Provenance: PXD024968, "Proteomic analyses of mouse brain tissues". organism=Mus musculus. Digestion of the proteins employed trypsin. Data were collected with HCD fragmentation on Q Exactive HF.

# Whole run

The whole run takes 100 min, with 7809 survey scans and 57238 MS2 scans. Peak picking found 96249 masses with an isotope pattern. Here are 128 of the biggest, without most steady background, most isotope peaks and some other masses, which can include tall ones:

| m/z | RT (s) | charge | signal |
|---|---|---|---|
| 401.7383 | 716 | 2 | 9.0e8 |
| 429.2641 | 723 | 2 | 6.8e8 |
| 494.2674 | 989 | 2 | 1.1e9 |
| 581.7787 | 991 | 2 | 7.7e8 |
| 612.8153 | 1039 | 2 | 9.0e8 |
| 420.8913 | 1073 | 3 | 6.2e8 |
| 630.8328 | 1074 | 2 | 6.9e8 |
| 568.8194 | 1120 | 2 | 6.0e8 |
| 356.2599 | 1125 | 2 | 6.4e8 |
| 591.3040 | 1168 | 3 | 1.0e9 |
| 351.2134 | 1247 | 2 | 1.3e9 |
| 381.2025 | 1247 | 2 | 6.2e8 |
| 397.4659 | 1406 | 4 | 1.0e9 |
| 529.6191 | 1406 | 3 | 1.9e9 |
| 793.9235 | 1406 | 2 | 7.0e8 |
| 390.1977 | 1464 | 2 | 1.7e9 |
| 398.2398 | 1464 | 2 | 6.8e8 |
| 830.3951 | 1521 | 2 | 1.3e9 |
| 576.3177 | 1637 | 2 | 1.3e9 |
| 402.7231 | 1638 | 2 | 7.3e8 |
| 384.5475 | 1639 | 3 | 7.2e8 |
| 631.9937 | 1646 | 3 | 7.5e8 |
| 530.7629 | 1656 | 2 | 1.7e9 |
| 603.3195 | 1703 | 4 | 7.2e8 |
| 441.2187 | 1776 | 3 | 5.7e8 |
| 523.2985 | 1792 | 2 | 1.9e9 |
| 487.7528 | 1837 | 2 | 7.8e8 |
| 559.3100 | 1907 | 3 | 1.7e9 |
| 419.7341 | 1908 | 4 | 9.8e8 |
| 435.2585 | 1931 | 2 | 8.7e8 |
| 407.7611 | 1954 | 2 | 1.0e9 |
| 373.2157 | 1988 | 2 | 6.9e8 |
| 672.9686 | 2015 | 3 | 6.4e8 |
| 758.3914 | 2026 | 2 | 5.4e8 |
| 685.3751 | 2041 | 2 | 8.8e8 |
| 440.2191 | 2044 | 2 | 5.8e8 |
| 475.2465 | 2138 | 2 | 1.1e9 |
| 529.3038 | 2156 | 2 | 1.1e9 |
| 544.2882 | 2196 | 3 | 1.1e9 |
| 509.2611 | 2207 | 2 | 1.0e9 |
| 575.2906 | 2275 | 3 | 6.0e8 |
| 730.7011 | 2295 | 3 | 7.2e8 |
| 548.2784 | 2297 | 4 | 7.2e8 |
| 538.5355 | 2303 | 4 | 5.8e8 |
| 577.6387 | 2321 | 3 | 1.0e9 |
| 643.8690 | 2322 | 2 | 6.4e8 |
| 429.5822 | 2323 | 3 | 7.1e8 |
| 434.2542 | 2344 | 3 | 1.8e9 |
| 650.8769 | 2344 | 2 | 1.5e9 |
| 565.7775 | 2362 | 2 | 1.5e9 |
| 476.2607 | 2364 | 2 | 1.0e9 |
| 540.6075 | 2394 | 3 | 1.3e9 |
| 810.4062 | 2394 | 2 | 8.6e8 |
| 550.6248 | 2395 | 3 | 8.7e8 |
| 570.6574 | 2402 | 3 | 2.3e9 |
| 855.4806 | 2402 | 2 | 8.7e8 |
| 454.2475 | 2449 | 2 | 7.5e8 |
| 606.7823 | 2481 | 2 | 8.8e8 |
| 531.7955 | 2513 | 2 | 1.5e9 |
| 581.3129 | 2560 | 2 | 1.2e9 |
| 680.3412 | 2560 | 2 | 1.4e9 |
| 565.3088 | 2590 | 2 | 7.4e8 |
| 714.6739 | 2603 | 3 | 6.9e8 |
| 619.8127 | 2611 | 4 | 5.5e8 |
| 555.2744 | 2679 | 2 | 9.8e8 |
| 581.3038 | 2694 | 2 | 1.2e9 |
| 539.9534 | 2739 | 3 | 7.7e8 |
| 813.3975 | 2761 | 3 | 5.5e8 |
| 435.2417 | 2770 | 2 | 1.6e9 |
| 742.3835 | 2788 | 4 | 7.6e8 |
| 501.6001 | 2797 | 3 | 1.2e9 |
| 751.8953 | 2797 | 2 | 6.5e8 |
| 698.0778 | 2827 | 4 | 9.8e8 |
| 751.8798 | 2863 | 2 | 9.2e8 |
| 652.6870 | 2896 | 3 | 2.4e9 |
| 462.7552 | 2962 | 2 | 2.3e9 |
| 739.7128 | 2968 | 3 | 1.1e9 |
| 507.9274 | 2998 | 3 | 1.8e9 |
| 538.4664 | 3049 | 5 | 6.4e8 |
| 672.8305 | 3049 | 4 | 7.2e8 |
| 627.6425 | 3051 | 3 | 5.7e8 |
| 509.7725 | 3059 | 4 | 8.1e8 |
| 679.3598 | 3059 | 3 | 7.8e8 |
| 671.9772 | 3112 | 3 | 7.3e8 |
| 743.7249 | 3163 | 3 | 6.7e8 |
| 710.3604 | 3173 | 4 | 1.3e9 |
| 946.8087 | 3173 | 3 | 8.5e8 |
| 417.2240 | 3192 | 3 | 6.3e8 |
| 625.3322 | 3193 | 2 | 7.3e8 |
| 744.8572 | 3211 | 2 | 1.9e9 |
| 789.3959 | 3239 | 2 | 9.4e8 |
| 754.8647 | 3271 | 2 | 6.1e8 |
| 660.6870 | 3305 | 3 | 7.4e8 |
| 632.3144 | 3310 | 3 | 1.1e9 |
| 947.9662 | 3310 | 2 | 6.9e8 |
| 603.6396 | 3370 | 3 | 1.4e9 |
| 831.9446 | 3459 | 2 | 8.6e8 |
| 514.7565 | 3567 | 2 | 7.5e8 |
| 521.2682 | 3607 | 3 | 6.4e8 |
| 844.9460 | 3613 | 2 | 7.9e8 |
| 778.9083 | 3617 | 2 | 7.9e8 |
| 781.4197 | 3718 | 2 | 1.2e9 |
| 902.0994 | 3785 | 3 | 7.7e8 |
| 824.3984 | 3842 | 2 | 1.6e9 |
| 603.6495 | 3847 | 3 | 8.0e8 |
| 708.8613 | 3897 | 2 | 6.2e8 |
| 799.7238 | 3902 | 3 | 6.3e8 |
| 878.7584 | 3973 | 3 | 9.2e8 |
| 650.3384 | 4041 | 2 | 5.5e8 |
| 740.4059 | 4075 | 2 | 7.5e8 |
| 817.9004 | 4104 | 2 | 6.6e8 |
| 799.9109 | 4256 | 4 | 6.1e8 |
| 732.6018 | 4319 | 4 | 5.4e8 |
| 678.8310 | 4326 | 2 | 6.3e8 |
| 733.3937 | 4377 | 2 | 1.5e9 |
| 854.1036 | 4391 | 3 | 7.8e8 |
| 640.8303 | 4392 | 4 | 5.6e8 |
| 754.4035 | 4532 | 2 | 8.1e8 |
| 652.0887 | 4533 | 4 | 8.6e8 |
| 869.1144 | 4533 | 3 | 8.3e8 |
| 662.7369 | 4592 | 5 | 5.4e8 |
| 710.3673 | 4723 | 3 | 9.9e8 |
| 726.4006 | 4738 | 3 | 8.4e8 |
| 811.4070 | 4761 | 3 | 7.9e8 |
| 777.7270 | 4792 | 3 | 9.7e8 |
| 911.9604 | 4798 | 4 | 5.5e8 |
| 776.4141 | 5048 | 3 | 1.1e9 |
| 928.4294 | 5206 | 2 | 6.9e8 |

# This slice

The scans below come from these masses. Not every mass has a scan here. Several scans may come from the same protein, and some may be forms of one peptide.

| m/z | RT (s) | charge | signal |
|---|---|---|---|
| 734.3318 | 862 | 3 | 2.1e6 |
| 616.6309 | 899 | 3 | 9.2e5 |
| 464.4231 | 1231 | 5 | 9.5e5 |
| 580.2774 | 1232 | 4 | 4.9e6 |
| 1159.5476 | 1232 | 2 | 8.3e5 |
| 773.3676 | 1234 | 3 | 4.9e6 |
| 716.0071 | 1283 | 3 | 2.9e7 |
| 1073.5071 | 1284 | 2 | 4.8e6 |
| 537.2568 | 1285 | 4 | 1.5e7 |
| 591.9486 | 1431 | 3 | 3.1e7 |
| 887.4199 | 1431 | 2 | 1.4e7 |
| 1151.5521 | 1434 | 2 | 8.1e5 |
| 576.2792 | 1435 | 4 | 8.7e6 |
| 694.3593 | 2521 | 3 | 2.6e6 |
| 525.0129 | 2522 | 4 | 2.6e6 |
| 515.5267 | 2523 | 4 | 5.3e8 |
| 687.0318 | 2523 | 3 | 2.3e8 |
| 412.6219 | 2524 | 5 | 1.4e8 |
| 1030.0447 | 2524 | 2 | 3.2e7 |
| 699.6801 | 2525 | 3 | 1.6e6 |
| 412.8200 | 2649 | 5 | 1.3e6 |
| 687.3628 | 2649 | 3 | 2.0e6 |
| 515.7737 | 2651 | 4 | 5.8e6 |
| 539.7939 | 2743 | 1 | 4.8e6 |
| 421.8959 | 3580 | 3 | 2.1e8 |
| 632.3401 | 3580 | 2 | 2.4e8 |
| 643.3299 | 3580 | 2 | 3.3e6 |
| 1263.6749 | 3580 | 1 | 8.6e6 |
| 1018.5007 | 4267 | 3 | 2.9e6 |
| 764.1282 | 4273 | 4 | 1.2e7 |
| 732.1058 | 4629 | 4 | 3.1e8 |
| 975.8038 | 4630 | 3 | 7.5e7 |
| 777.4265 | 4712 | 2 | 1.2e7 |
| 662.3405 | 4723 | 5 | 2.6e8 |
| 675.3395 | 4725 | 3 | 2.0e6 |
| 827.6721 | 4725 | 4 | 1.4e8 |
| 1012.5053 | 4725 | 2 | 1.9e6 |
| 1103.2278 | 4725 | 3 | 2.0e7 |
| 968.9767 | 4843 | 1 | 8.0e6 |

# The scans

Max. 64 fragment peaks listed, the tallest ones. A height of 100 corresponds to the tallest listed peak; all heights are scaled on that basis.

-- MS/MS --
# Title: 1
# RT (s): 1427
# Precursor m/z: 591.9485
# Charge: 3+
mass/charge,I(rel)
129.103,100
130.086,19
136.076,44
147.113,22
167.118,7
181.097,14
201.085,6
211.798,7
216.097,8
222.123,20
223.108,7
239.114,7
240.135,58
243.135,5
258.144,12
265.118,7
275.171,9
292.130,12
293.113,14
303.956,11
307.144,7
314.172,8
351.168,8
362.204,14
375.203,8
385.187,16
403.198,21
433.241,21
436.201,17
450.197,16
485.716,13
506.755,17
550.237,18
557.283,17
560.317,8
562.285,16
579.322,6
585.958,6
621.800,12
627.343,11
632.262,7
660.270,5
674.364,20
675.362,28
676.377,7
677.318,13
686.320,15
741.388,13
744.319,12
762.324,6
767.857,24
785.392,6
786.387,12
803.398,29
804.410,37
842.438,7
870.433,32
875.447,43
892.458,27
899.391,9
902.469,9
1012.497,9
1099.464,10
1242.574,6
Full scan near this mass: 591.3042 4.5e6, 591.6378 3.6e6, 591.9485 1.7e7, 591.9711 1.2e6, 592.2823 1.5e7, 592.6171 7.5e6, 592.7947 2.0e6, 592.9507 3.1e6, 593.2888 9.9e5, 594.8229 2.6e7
Candidates:
  (pyro)-QKYEETHAELEASQK (prob. 99%)
Source protein: Myosin-1 (Myh1, Q5SX40) (or a close relative)
Peak annotations:
y1-H2O: 129.103
y1-NH3: 130.086
imm. Y: 136.076
y1: 147.113
internal AE: 201.085
internal SQ: 216.097
b2-H2O: 222.123
b2-NH3: 223.108
internal TH: 239.114
b2: 240.135
internal EL: 243.135
y2-NH3: 258.144
internal YE-CO: 265.118
y2: 275.171
internal YE: 293.113
internal AEL: 314.172
y3: 362.204
a3: 375.203
b3-H2O: 385.187
b3: 403.198
y4: 433.241
b7^2: 450.197
b8^2: 485.716
y9^2: 506.755
b9^2: 550.237
y10^2: 557.283
y5: 562.285
y11^2: 621.800
y6: 675.362
y12-H2O^2: 677.318
y12^2: 686.320
b6-H2O: 744.319
b6: 762.324
y13^2: 767.857
y7-H2O: 786.387
y7: 804.410
y8: 875.447
b7: 899.391
y9: 1012.497
b9: 1099.464
Further peaks fit a co-eluting peptide: VRELENEVENEQKR (3+), giving y4 560.317, b5 627.343, b6 741.388, y6 803.398, b7 870.433, y7 902.469

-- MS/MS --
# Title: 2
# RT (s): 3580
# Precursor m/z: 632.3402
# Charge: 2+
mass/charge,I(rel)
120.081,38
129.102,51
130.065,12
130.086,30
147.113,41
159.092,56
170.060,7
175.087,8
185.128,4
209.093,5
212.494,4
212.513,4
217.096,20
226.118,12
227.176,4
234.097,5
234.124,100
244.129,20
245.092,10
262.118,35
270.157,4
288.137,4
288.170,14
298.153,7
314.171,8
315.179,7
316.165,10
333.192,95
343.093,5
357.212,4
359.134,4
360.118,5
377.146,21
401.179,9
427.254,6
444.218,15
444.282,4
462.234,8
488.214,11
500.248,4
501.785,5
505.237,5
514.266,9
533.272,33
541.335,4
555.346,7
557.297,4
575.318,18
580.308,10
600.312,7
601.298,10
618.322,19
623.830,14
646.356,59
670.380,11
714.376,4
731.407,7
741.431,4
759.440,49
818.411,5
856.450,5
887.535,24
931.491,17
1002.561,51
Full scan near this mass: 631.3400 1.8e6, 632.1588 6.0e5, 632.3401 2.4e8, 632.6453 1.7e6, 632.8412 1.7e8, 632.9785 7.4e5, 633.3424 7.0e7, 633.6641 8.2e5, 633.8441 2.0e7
Candidates:
  NFDKILAEWK (prob. 99%)
Source protein: Myosin-1 (Myh1, Q5SX40) (or a close relative)
Peak annotations:
imm. F: 120.081
y1-H2O: 129.102
y1-NH3: 130.086
y1: 147.113
imm. W: 159.092
internal LA: 185.128
internal IL: 227.176
a2: 234.124
internal DK: 244.129
b2-NH3: 245.092
b2: 262.118
internal LAE: 314.171
y2-H2O: 315.179
y2-NH3: 316.165
y2: 333.192
internal DKI: 357.212
b3-H2O: 359.134
b3-NH3: 360.118
b3: 377.146
internal ILAE: 427.254
y3: 462.234
b4-NH3: 488.214
internal LAEW: 500.248
y8^2: 501.785
b4: 505.237
y4: 533.272
y9^2: 575.318
b5-H2O: 600.312
b5-NH3: 601.298
b5: 618.322
parent-NH3^2: 623.830
y5: 646.356
b6-NH3: 714.376
b6: 731.407
y6-H2O: 741.431
y6: 759.440
y7: 887.535
b8: 931.491
y8: 1002.561

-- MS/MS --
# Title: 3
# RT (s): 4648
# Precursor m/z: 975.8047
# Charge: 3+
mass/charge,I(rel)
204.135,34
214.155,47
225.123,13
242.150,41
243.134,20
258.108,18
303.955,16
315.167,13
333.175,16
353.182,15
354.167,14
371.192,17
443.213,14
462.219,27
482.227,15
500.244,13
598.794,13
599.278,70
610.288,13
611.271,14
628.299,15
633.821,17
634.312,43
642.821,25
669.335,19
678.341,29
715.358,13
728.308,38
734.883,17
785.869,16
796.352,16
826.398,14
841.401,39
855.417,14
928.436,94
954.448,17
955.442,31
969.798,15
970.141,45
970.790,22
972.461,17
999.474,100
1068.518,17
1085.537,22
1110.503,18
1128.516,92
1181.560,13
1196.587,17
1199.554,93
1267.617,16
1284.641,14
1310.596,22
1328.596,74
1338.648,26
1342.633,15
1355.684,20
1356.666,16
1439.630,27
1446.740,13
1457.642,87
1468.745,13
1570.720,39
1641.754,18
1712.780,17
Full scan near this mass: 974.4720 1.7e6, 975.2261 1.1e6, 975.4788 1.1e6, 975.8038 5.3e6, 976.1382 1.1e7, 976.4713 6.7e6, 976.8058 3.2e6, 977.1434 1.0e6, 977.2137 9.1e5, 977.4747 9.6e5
Candidates:
  QIEQEKSELQAALEEAEASLEHEEGK (prob. 99%)
Source protein: Myosin-1 (Myh1, Q5SX40)
Peak annotations:
y2: 204.135
a2: 214.155
b2-NH3: 225.123
b2: 242.150
internal IE: 243.134
internal EQ: 258.108
y3-H2O: 315.167
y3: 333.175
b3-H2O: 353.182
b3-NH3: 354.167
b3: 371.192
internal ALEE: 443.213
y4: 462.219
b4-NH3: 482.227
y9^2: 500.244
b10-NH3^2: 598.794
y5: 599.278
b5-H2O: 610.288
b5-NH3: 611.271
b5: 628.299
b11-H2O^2: 633.821
b11-NH3^2: 634.312
b11^2: 642.821
b12-H2O^2: 669.335
b12^2: 678.341
y6: 728.308
b13^2: 734.883
y14^2: 785.869
b7-NH3: 826.398
y7: 841.401
b15-NH3^2: 855.417
y8: 928.436
b8-H2O: 954.448
b8-NH3: 955.442
parent-H2O^3: 969.798
parent-NH3^3: 970.141
b8: 972.461
y9: 999.474
b9-NH3: 1068.518
b9: 1085.537
y10-H2O: 1110.503
y10: 1128.516
y11-H2O: 1181.560
b10-NH3: 1196.587
y11: 1199.554
b11-NH3: 1267.617
b11: 1284.641
y12-H2O: 1310.596
y12: 1328.596
b12-NH3: 1338.648
y24^2: 1342.633
b12: 1355.684
y13-H2O: 1439.630
y13: 1457.642
b13: 1468.745
y14: 1570.720
y15: 1641.754
y16: 1712.780

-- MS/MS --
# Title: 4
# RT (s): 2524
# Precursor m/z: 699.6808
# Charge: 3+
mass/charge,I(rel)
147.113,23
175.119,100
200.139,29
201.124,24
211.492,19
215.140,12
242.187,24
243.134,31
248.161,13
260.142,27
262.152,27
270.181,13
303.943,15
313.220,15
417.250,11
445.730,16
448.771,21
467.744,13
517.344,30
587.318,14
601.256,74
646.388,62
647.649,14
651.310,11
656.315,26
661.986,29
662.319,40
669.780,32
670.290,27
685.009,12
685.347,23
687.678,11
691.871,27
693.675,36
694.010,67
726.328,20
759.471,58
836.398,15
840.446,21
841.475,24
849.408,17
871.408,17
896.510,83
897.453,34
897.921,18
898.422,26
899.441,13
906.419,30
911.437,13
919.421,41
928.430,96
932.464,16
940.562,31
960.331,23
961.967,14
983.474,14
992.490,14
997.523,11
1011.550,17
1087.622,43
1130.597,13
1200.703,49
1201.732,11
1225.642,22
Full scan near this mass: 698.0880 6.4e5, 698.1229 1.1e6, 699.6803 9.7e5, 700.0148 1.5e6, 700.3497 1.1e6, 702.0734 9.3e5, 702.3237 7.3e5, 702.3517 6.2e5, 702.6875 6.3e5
Candidates:
  IKNAYEESLDHLETLKR and a calcium ion in place of two protons (+37.947 Da), position not fixed by the fragments (prob. 90%)
Source protein: Myosin-1 (Myh1, Q5SX40)
Peak annotations:
y1: 175.119
y3-NH3^2: 200.139
internal SL: 201.124
internal TL: 215.140
b2: 242.187
internal LE: 243.134
y7^2: 448.771
y4: 517.344
b10^2: 601.256
y5: 646.388
y16^3: 661.986
y16^3 M+1: 662.319
b11^2: 669.780
parent-H2O^3: 693.675
parent-NH3^3: 694.010
b12^2: 726.328
y6: 759.471
y14^2: 871.408
b15^2: 897.921
b15^2 M+1: 898.422
y15-H2O^2: 919.421
y15^2: 928.430
b16^2: 961.967
y16-H2O^2: 983.474
y16^2: 992.490
y8: 1011.550

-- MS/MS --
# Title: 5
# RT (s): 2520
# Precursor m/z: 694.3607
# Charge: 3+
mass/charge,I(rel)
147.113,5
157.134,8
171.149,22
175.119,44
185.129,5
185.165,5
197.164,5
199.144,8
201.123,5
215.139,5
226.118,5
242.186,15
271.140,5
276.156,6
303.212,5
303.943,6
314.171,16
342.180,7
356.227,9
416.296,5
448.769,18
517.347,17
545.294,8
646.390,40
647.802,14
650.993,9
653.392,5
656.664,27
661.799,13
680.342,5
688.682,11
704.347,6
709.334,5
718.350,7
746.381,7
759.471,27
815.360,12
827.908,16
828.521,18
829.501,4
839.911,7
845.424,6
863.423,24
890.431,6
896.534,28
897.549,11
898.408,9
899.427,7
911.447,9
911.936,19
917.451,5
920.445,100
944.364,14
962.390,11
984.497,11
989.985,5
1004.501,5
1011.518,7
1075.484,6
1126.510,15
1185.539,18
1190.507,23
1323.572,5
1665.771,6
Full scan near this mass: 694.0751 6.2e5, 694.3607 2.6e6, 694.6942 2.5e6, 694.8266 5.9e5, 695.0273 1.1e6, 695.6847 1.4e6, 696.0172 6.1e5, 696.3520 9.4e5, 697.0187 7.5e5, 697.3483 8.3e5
Relative to scan 4, this peptide measures about 15.96 Da lighter. The peaks in common include that scan's b2, y1, y4, y5, y6 and y7^2. Shifted by that mass, divided by the ion's charge: scan 4's b11^2 to 661.799, b12^2 to 718.350, y14^2 to 863.423, y15^2 to 920.445, y16^2 to 984.497.
Candidates:
  IKNAYEESLDHLETLKR + a sodium ion in place of a proton (+21.982 Da) (site open) (prob. 90%)
Source protein: Myosin-1 (Myh1, Q5SX40)
Peak annotations:
y1: 175.119
internal SL: 201.123
internal TL: 215.139
b2: 242.186
y2: 303.212
b3: 356.227
y3: 416.296
y7^2: 448.769
y4: 517.347
y5: 646.390
y16^3: 656.664
b11^2: 661.799
parent-NH3^3: 688.682
b12-H2O^2: 709.334
b12^2: 718.350
y12^2: 746.381
y6: 759.471
y13^2: 827.908
y14^2: 863.423
y7: 896.534
y15-H2O^2: 911.447
y15-NH3^2: 911.936
y15^2: 920.445
y16^2: 984.497
b10: 1185.539
b14: 1665.771

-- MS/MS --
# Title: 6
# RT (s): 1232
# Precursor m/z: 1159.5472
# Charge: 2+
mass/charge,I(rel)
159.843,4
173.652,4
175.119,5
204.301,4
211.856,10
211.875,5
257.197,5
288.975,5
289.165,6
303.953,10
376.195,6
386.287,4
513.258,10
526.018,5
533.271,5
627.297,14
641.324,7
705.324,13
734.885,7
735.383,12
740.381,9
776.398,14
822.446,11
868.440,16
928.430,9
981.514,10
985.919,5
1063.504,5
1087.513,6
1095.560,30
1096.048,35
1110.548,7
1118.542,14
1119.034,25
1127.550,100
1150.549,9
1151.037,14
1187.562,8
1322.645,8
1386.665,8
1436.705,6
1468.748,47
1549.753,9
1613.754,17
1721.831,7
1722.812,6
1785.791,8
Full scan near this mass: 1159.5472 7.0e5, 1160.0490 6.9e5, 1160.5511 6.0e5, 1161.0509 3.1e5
Candidates:
  KKM(ox)EGDLNEM(ox)EIQLNHSNR (prob. 99%)
Source protein: Myosin-1 (Myh1, Q5SX40) (or a close relative)
Peak annotations:
y1: 175.119
b2: 257.197
y2: 289.165
y3: 376.195
y4: 513.258
b4: 533.271
y5: 627.297
b6-CH4SO: 641.324
b6: 705.324
y6: 740.381
y7: 868.440
y8: 981.514
b18-H2O^2: 1063.504
y9: 1110.548
parent-CH4SO^2: 1127.550
parent-H2O^2: 1150.549
parent-NH3^2: 1151.037
y11-CH4SO: 1322.645
y11: 1386.665
y13: 1613.754
y15-CH4SO: 1721.831
y15: 1785.791

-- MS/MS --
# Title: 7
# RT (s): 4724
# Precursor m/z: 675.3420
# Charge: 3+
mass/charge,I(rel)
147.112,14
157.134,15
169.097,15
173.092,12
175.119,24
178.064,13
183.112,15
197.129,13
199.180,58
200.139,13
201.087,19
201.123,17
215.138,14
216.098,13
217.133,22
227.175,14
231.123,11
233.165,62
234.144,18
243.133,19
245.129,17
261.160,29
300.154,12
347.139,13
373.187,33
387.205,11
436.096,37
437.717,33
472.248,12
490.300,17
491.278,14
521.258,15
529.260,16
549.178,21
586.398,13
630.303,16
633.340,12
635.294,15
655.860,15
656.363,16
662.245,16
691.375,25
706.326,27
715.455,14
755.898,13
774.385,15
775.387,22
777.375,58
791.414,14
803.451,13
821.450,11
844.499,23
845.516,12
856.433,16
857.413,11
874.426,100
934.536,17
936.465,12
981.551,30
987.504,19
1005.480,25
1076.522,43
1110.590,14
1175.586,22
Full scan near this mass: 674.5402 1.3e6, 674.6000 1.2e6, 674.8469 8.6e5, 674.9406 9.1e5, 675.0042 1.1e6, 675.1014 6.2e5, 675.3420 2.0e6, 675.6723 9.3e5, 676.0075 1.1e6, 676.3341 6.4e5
Candidates:
  ALEEAEASLEHEEGKILR (prob. 90%)
Source protein: Myosin-1 (Myh1, Q5SX40) (or a close relative)
Peak annotations:
a2: 157.134
y1: 175.119
y8^2: 491.278
y5: 586.398
y11^2: 655.860
y11^2 M+1: 656.363
y12^2: 691.375
y6: 715.455
y13^2: 755.898
y14^2: 791.414
y7: 844.499
y8: 981.551
y9: 1110.590

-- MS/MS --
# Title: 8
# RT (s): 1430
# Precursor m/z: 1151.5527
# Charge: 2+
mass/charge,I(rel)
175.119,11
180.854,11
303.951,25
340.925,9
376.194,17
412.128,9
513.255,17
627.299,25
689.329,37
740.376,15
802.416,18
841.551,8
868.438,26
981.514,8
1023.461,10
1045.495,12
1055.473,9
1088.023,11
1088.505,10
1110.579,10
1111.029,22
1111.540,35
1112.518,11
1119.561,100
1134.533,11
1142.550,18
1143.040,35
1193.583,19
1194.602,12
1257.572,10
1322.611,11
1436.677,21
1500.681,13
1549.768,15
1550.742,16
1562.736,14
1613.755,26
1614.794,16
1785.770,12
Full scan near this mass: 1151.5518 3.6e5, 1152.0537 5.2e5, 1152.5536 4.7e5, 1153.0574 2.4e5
Relative to scan 6, this peptide measures about 15.99 Da lighter. The peaks in common include that scan's y1, y3, y4, y5, y6, y7, y8 and y13. Moved by the same mass: scan 6's b6 to 689.329.
Candidates:
  KKMEGDLNEM(ox)EIQLNHSNR (prob. 99%)
Source protein: Myosin-1 (Myh1, Q5SX40) (or a close relative)
Peak annotations:
y1: 175.119
y3: 376.194
y4: 513.255
y5: 627.299
b6: 689.329
y6: 740.376
b7: 802.416
y7: 868.438
y8: 981.514
y17^2: 1023.461
b9: 1045.495
b18-H2O^2: 1055.473
y9: 1110.579
parent-H2O^2: 1142.550
parent-NH3^2: 1143.040
b11-CH4SO: 1257.572
y12: 1500.681
y13-CH4SO: 1549.768
b13: 1562.736
y13: 1613.755

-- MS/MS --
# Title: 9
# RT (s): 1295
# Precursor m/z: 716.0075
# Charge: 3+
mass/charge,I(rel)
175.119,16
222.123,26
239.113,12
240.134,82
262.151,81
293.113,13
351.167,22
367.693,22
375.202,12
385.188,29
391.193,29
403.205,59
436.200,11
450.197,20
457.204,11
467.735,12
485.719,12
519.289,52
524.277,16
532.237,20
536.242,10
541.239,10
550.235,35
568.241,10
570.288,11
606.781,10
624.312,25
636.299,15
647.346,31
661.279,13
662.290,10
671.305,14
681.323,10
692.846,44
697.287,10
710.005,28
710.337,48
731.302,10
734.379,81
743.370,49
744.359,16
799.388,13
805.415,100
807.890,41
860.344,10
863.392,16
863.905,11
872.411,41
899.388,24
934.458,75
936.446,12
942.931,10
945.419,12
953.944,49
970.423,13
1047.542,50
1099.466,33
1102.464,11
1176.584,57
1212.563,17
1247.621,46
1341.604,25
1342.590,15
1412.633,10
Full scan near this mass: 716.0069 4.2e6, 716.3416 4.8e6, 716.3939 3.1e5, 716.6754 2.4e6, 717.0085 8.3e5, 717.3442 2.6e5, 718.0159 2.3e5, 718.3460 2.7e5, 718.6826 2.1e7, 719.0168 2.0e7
Relative to scan 1, this peptide measures about 372.18 Da heavier. Recurring here: that scan's b2, b7, b7^2, b8^2, b9 and b9^2. Shifted by that mass: scan 1's y1 to 519.289 (y4 here), y2 to 647.346 (y5 here), y3 to 734.379 (y6 here), y4 to 805.415 (y7 here), y5 to 934.458 (y8 here).
Candidates:
  (pyro)-QKYEETHAELEASQKESR (prob. 99%)
Source protein: Myosin-1 (Myh1, Q5SX40)
Peak annotations:
y1: 175.119
b2-H2O: 222.123
internal TH: 239.113
b2: 240.134
y2: 262.151
internal YE: 293.113
y6^2: 367.693
a3: 375.202
b3-H2O: 385.188
y3: 391.193
b7^2: 450.197
y8^2: 467.735
b8^2: 485.719
y4: 519.289
y9^2: 524.277
b4: 532.237
b9-H2O^2: 541.239
b9^2: 550.235
b10^2: 606.781
y11^2: 624.312
y16^3: 636.299
y5: 647.346
b5: 661.279
b11-H2O^2: 662.290
b11^2: 671.305
y12^2: 692.846
parent-H2O^3: 710.005
parent-NH3^3: 710.337
y6: 734.379
y13^2: 743.370
y7: 805.415
y14^2: 807.890
y15-NH3^2: 863.905
y15^2: 872.411
b7: 899.388
y8: 934.458
b16^2: 942.931
y16-NH3^2: 945.419
y16^2: 953.944
b8: 970.423
y9: 1047.542
b9: 1099.466
y10: 1176.584
b10: 1212.563
y11: 1247.621
b11: 1341.604
b12: 1412.633

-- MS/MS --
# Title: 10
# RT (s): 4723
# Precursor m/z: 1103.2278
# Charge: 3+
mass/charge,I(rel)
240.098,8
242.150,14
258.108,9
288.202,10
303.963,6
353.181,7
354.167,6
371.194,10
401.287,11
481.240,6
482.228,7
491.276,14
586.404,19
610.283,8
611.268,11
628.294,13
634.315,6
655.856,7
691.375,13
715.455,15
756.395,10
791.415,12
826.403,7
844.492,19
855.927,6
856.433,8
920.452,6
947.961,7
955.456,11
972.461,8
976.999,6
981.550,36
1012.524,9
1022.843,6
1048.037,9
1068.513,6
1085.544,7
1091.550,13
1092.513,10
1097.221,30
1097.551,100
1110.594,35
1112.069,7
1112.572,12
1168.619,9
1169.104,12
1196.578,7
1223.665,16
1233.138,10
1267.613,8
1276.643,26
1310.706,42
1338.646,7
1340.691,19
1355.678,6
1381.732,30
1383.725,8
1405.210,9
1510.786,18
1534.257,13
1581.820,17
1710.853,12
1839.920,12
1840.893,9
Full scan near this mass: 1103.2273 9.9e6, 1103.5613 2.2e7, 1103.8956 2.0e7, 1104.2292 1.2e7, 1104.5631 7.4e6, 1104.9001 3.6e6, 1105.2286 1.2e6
Against scan 3, the neutral mass is about 382.27 Da heavier. Recurring here: that scan's b2, b3, b5, b8, b9 and b12. Shifted by that mass: that scan's y2 to 586.404 (y5 here), y3 to 715.455 (y6 here), y4 to 844.492 (y7 here), y5 to 981.550 (y8 here), y6 to 1110.594 (y9 here).
Candidates:
  QIEQEKSELQAALEEAEASLEHEEGKILR (prob. 99%)
Source protein: Myosin-1 (Myh1, Q5SX40)
Peak annotations:
internal EQ-H2O: 240.098
b2: 242.150
internal EQ: 258.108
y2: 288.202
b3-H2O: 353.181
b3-NH3: 354.167
b3: 371.194
y3: 401.287
b4-H2O: 481.240
b4-NH3: 482.228
y8^2: 491.276
y5: 586.404
b5-H2O: 610.283
b5-NH3: 611.268
b5: 628.294
b11-NH3^2: 634.315
y11^2: 655.856
y12^2: 691.375
y6: 715.455
b6: 756.395
y14^2: 791.415
b7-NH3: 826.403
y7: 844.492
y15^2: 855.927
y15^2 M+1: 856.433
y16^2: 920.452
b8: 972.461
y17^2: 976.999
y8: 981.550
y18^2: 1012.524
y27^3: 1022.843
y19^2: 1048.037
b9-NH3: 1068.513
b9: 1085.544
parent-H2O^3: 1097.221
parent-NH3^3: 1097.551
y9: 1110.594
y20^2: 1112.069
y20^2 M+1: 1112.572
y21^2: 1168.619
b10-NH3: 1196.578
y10: 1223.665
y22^2: 1233.138
b11-NH3: 1267.613
y23^2: 1276.643
y11: 1310.706
b12-NH3: 1338.646
y24^2: 1340.691
b12: 1355.678
y12: 1381.732
y25^2: 1405.210
y13: 1510.786
y14: 1581.820
y15: 1710.853
y16: 1839.920

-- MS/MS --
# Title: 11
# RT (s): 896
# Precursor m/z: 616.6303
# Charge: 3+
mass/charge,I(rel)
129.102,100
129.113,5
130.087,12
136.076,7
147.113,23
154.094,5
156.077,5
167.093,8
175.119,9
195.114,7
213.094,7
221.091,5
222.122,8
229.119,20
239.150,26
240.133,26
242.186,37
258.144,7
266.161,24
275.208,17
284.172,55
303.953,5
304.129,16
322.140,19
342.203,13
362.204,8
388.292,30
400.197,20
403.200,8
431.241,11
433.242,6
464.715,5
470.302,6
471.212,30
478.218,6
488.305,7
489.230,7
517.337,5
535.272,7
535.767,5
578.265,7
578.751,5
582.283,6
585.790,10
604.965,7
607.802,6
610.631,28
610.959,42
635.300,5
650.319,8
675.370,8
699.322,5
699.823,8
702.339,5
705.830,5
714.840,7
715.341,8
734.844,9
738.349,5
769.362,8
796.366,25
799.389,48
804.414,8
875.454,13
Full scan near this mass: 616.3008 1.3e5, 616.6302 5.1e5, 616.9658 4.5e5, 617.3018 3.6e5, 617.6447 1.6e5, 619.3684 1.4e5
Against scan 1, this peptide measures about 74.05 Da heavier. The peaks in common include that scan's y1, y3, y4, y6, y7 and y8.
Candidates:
  QKYEETH(cam)AELEASQK (prob. 90%)
Source protein: Myosin-1 (Myh1, Q5SX40) (or a close relative)
Peak annotations:
y1-H2O: 129.102
y1-NH3: 130.087
imm. Y: 136.076
y1: 147.113
b2-H2O: 239.150
b2-NH3: 240.133
y2-NH3: 258.144
y3: 362.204
b3-NH3: 403.200
y4: 433.242
b7-H2O^2: 478.218
y9^2: 535.272
b9-H2O^2: 578.265
b9-NH3^2: 578.751
y10^2: 585.790
parent-H2O^3: 610.631
parent-NH3^3: 610.959
b10-NH3^2: 635.300
y11^2: 650.319
y6: 675.370
b11-H2O^2: 699.322
b11-NH3^2: 699.823
y12-H2O^2: 705.830
y12^2: 714.840
y12^2 M+1: 715.341
b12-H2O^2: 734.844
y13^2: 796.366
y7: 804.414
y8: 875.454

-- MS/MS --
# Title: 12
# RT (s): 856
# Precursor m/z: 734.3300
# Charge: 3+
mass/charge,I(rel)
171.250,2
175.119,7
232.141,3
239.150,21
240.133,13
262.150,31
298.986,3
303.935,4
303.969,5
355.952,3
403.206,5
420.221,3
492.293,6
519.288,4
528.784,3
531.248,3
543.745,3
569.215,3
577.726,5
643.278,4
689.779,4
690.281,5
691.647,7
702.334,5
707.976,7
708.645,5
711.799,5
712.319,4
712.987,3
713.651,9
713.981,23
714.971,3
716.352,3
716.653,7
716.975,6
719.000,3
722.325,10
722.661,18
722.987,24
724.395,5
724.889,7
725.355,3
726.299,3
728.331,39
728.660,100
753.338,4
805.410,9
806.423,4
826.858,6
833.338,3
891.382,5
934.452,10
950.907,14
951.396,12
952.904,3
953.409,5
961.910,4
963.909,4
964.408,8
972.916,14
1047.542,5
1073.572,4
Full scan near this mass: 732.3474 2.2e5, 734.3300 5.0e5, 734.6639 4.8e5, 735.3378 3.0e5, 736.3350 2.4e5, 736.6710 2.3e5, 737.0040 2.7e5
Relative to scan 9, the neutral mass is about 54.97 Da heavier. The peaks in common include that scan's y1, y2, y4, y7, y8 and y9. Moved by the same mass, divided by the ion's charge: scan 9's b9^2 to 577.726.
Candidates:
  QKYEETHAELEASQKESR with a calcium ion in place of two protons (+37.947 Da) (unlocalised) (prob. 90%)
Source protein: Myosin-1 (Myh1, Q5SX40)
Peak annotations:
y1: 175.119
b2-H2O: 239.150
b2-NH3: 240.133
y2: 262.150
y7^2: 403.206
b3: 420.221
y4: 519.288
b4-H2O: 531.248
b9-NH3^2: 569.215
b9^2: 577.726
y11^2: 643.278
b11-H2O^2: 689.779
b11-NH3^2: 690.281
y17^3: 691.647
parent-H2O^3: 728.331
parent-NH3^3: 728.660
y13-H2O^2: 753.338
y7: 805.410
y14^2: 826.858
b14-NH3^2: 833.338
y15^2: 891.382
y8: 934.452
b16-NH3^2: 961.910
y16-H2O^2: 963.909
y16-NH3^2: 964.408
y16^2: 972.916
y9: 1047.542

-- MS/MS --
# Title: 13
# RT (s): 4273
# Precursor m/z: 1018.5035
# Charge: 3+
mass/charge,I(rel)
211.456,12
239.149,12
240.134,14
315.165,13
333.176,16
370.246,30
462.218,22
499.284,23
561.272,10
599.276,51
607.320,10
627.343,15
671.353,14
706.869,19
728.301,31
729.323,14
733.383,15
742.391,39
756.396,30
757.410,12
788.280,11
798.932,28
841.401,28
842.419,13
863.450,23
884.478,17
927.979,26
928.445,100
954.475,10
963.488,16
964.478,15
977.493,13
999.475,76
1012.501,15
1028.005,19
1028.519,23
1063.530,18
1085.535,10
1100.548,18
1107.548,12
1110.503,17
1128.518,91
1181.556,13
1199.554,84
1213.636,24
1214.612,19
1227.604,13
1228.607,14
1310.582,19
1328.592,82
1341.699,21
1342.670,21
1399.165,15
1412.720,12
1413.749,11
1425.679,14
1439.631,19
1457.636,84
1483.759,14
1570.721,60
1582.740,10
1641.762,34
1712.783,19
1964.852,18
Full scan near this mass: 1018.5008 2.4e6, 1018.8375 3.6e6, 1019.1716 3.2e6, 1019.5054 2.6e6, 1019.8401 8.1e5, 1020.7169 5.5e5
Relative to scan 3, this peptide measures about 128.10 Da heavier. Recurring here: scan 3's y9, y10, y11, y12, y13, y14, y15 and y16. Shifted by that mass: scan 3's b2 to 370.246 (b3 here), b3 to 499.284 (b4 here), b5 to 756.396 (b6 here), b8 to 1100.548 (b9 here), b9 to 1213.636 (b10 here).
Candidates:
  KQIEQEKSELQAALEEAEASLEHEEGK (prob. 99%)
Source protein: Myosin-1 (Myh1, Q5SX40)
Peak annotations:
b2-H2O: 239.149
b2-NH3: 240.134
y3-H2O: 315.165
y3: 333.176
b3: 370.246
y4: 462.218
b4: 499.284
y5: 599.276
b10^2: 607.320
b5: 627.343
b11^2: 671.353
b12^2: 706.869
y13^2: 729.323
b13-H2O^2: 733.383
b13^2: 742.391
b6: 756.396
b14^2: 798.932
y7: 841.401
b15^2: 863.450
b7: 884.478
b16^2: 927.979
y8: 928.445
b8-NH3: 954.475
b17^2: 963.488
y9: 999.475
parent-H2O^3: 1012.501
b18^2: 1028.005
b19^2: 1063.530
b9: 1100.548
y10-H2O: 1110.503
y10: 1128.518
y11-H2O: 1181.556
y11: 1199.554
b10: 1213.636
y12-H2O: 1310.582
y12: 1328.592
b11: 1341.699
y25^2: 1399.165
b12: 1412.720
b25^2: 1425.679
y13-H2O: 1439.631
y13: 1457.636
b13: 1483.759
y14: 1570.721
y15: 1641.762
y16: 1712.783

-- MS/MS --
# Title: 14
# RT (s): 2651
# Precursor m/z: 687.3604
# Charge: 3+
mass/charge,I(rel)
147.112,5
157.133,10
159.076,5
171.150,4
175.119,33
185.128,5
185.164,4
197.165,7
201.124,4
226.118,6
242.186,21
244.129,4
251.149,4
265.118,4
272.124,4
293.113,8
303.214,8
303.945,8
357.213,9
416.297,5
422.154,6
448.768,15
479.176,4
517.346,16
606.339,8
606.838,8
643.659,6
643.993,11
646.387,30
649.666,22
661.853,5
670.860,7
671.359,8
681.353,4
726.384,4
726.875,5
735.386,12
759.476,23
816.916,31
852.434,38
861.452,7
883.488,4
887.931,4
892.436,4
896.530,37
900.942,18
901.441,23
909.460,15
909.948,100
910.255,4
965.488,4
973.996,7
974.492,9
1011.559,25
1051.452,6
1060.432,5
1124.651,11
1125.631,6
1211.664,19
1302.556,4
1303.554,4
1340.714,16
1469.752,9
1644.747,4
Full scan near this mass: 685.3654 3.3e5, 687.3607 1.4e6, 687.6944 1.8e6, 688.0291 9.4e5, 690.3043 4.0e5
Relative to scan 5, the neutral mass is about 21.00 Da lighter. The peaks in common include scan 5's y1, y2, y3, y4, y5, y6, y7 and y7^2. Shifted by that mass, divided by the ion's charge: scan 5's y15^2 to 909.948, y16^2 to 973.996, y16^3 to 649.666.
Candidates:
  IKN(deam)AYEESLDHLETLKR (prob. 99%)
Source protein: Myosin-1 (Myh1, Q5SX40)
Peak annotations:
y1: 175.119
internal SL: 201.124
b2: 242.186
internal KN(deam): 244.129
internal HL: 251.149
internal YE-CO: 265.118
internal YE: 293.113
y2: 303.214
b3: 357.213
y3: 416.297
internal YEE: 422.154
y7^2: 448.768
internal N(deam)AYE: 479.176
y4: 517.346
y10^2: 606.339
y10^2 M+1: 606.838
y5: 646.387
y16^3: 649.666
y11-H2O^2: 661.853
y11^2: 670.860
y11^2 M+1: 671.359
parent-H2O^3: 681.353
y12-H2O^2: 726.384
y12-NH3^2: 726.875
y12^2: 735.386
y6: 759.476
y13^2: 816.916
y14^2: 852.434
y7: 896.530
y15-H2O^2: 900.942
y15-NH3^2: 901.441
y15^2: 909.948
y16-NH3^2: 965.488
y16^2: 973.996
y16^2 M+1: 974.492
y8: 1011.559
y9: 1124.651
y10: 1211.664
y11: 1340.714
y12: 1469.752

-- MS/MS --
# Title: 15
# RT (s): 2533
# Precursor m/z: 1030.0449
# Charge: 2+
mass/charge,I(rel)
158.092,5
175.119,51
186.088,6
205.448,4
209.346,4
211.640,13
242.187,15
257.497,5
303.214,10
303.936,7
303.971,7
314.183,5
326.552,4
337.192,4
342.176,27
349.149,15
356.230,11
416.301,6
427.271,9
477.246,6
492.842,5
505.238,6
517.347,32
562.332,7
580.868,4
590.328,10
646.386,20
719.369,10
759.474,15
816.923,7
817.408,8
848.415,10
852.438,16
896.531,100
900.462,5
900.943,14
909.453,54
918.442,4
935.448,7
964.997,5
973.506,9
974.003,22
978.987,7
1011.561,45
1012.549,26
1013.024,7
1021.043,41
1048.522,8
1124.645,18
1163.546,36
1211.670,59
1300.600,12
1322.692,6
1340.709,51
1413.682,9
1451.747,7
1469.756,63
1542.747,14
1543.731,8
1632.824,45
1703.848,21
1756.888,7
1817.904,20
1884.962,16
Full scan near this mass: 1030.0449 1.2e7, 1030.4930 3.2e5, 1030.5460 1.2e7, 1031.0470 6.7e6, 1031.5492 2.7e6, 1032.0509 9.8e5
Against scan 14, the neutral mass is about 0.98 Da lighter. Shared peaks include scan 14's y7, y8, y9, y10, y11, y12, y13^2 and y14^2. Shifted by that mass, divided by the ion's charge: that scan's b3 to 356.230, y15^2 to 909.453, y16^2 to 973.506.
Candidates:
  IKNAYEESLDHLETLKR (prob. 99%)
Source protein: Myosin-1 (Myh1, Q5SX40)
Peak annotations:
y1-NH3: 158.092
y1: 175.119
internal NA: 186.088
b2: 242.187
y2: 303.214
internal KNA: 314.183
internal NAY: 349.149
b3: 356.230
y3: 416.301
b4: 427.271
internal KNAY: 477.246
y4: 517.347
a5: 562.332
b5: 590.328
y5: 646.386
b6: 719.369
y6: 759.474
y13^2: 816.923
b7: 848.415
y14^2: 852.438
y7: 896.531
y15-H2O^2: 900.462
y15-NH3^2: 900.943
y15^2: 909.453
b8: 935.448
y16-NH3^2: 964.997
y16^2: 973.506
y8: 1011.561
parent-H2O^2: 1021.043
b9: 1048.522
y9: 1124.645
b10: 1163.546
y10: 1211.670
b11: 1300.600
y11-H2O: 1322.692
y11: 1340.709
b12: 1413.682
y12-H2O: 1451.747
y12: 1469.756
b13: 1542.747
y13: 1632.824
y14: 1703.848
b15: 1756.888
y15: 1817.904
b16: 1884.962

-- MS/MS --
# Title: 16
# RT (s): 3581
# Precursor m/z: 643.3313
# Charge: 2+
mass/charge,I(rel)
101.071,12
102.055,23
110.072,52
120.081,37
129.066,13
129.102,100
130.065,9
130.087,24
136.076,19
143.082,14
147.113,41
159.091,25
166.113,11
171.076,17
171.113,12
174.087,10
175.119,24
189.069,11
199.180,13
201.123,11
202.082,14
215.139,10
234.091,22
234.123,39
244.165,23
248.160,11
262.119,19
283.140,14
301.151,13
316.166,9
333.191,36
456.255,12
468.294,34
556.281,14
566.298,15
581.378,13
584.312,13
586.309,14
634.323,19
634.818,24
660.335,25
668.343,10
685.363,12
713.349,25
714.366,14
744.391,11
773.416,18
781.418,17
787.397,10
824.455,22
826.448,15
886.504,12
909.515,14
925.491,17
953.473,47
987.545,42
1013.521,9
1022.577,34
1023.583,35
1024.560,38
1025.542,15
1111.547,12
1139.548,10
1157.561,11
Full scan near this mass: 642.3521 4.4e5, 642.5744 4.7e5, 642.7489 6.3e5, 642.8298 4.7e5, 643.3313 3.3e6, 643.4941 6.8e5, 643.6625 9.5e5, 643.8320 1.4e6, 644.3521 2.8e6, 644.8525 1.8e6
Compared with scan 2, this peptide measures about 21.98 Da heavier. Recurring here: scan 2's b2, y1 and y2. Shifted by that mass, divided by the ion's charge: that scan's b8 to 953.473, y5 to 668.343, y6 to 781.418, y7 to 909.515, y9^2 to 586.309.
Candidates:
  NFDKILAEWK, carrying a sodium ion in place of a proton (+21.982 Da) at an undetermined site (prob. 90%)
Source protein: Myosin-1 (Myh1, Q5SX40) (or a close relative)
Peak annotations:
imm. F: 120.081
y1-H2O: 129.102
y1-NH3: 130.087
y1: 147.113
imm. W: 159.091
a2: 234.123
b2: 262.119
b5-NH3^2: 301.151
y2-NH3: 316.166
y2: 333.191
y9^2: 586.309
parent-H2O^2: 634.323
parent-NH3^2: 634.818
y5: 668.343
y6: 781.418
y7: 909.515
b8: 953.473
a9: 1111.547
b9: 1139.548

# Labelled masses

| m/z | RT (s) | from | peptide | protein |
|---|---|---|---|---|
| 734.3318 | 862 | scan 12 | QKYEETHAELEASQKESR with a calcium ion in place of two protons (+37.947 Da); the site is not settled | Myh1 |
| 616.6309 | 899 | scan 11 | QKYEETH(cam)AELEASQK | Myh1 (or a close relative) |
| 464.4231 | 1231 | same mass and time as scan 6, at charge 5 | KKM(ox)EGDLNEM(ox)EIQLNHSNR | Myh1 (or a close relative) |
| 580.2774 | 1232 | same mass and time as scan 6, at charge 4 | KKM(ox)EGDLNEM(ox)EIQLNHSNR | Myh1 (or a close relative) |
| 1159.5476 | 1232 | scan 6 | KKM(ox)EGDLNEM(ox)EIQLNHSNR | Myh1 (or a close relative) |
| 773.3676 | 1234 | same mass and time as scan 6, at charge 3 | KKM(ox)EGDLNEM(ox)EIQLNHSNR | Myh1 (or a close relative) |
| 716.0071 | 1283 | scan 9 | (pyro)-QKYEETHAELEASQKESR | Myh1 |
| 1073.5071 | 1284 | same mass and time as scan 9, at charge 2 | (pyro)-QKYEETHAELEASQKESR | Myh1 |
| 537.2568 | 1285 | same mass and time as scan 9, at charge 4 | (pyro)-QKYEETHAELEASQKESR | Myh1 |
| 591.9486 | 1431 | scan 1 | (pyro)-QKYEETHAELEASQK | Myh1 (or a close relative) |
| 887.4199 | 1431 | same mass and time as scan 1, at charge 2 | (pyro)-QKYEETHAELEASQK | Myh1 (or a close relative) |
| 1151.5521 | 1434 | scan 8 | KKMEGDLNEM(ox)EIQLNHSNR | Myh1 (or a close relative) |
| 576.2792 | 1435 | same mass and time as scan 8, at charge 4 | KKMEGDLNEM(ox)EIQLNHSNR | Myh1 (or a close relative) |
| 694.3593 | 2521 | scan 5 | IKNAYEESLDHLETLKR + a sodium ion in place of a proton (+21.982 Da) (site open) | Myh1 |
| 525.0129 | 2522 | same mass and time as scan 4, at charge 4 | IKNAYEESLDHLETLKR + a calcium ion in place of two protons (+37.947 Da) (site open) | Myh1 |
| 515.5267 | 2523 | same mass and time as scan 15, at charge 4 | IKNAYEESLDHLETLKR | Myh1 |
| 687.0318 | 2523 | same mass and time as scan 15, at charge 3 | IKNAYEESLDHLETLKR | Myh1 |
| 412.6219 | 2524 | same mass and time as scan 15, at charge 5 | IKNAYEESLDHLETLKR | Myh1 |
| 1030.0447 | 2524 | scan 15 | IKNAYEESLDHLETLKR | Myh1 |
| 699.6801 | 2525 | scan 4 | IKNAYEESLDHLETLKR with a calcium ion in place of two protons (+37.947 Da) (unlocalised) | Myh1 |
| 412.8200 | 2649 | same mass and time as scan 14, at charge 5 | IKN(deam)AYEESLDHLETLKR | Myh1 |
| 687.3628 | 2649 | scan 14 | IKN(deam)AYEESLDHLETLKR | Myh1 |
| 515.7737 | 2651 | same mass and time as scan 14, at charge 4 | IKN(deam)AYEESLDHLETLKR | Myh1 |
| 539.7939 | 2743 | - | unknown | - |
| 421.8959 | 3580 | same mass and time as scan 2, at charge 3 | NFDKILAEWK | Myh1 (or a close relative) |
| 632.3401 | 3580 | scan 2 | NFDKILAEWK | Myh1 (or a close relative) |
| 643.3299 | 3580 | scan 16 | NFDKILAEWK plus a sodium ion in place of a proton (+21.982 Da), site not determined | Myh1 (or a close relative) |
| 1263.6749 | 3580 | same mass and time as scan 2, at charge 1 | NFDKILAEWK | Myh1 (or a close relative) |
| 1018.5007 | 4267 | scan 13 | KQIEQEKSELQAALEEAEASLEHEEGK | Myh1 |
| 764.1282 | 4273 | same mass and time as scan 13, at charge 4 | KQIEQEKSELQAALEEAEASLEHEEGK | Myh1 |
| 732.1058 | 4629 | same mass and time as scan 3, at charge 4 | QIEQEKSELQAALEEAEASLEHEEGK | Myh1 |
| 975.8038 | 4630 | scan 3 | QIEQEKSELQAALEEAEASLEHEEGK | Myh1 |
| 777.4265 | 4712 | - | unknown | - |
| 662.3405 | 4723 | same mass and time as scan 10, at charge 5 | QIEQEKSELQAALEEAEASLEHEEGKILR | Myh1 |
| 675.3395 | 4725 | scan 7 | ALEEAEASLEHEEGKILR | Myh1 (or a close relative) |
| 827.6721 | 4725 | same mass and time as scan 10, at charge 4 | QIEQEKSELQAALEEAEASLEHEEGKILR | Myh1 |
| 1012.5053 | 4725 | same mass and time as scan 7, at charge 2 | ALEEAEASLEHEEGKILR | Myh1 (or a close relative) |
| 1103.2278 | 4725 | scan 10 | QIEQEKSELQAALEEAEASLEHEEGKILR | Myh1 |
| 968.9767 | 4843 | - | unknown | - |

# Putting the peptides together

- Scans 1, 2, 3, 4, 5, 6, 7, 8, 9, 10, 11, 12, 13, 14, 15 and 16: 9 peptides of Myosin-1 (Myh1, Q5SX40). These scans cover residues 1455-1482, 1491-1507, 1538-1567 and 1623-1641 of its 1942 residues. 4 of the peptides could also come from a close relative.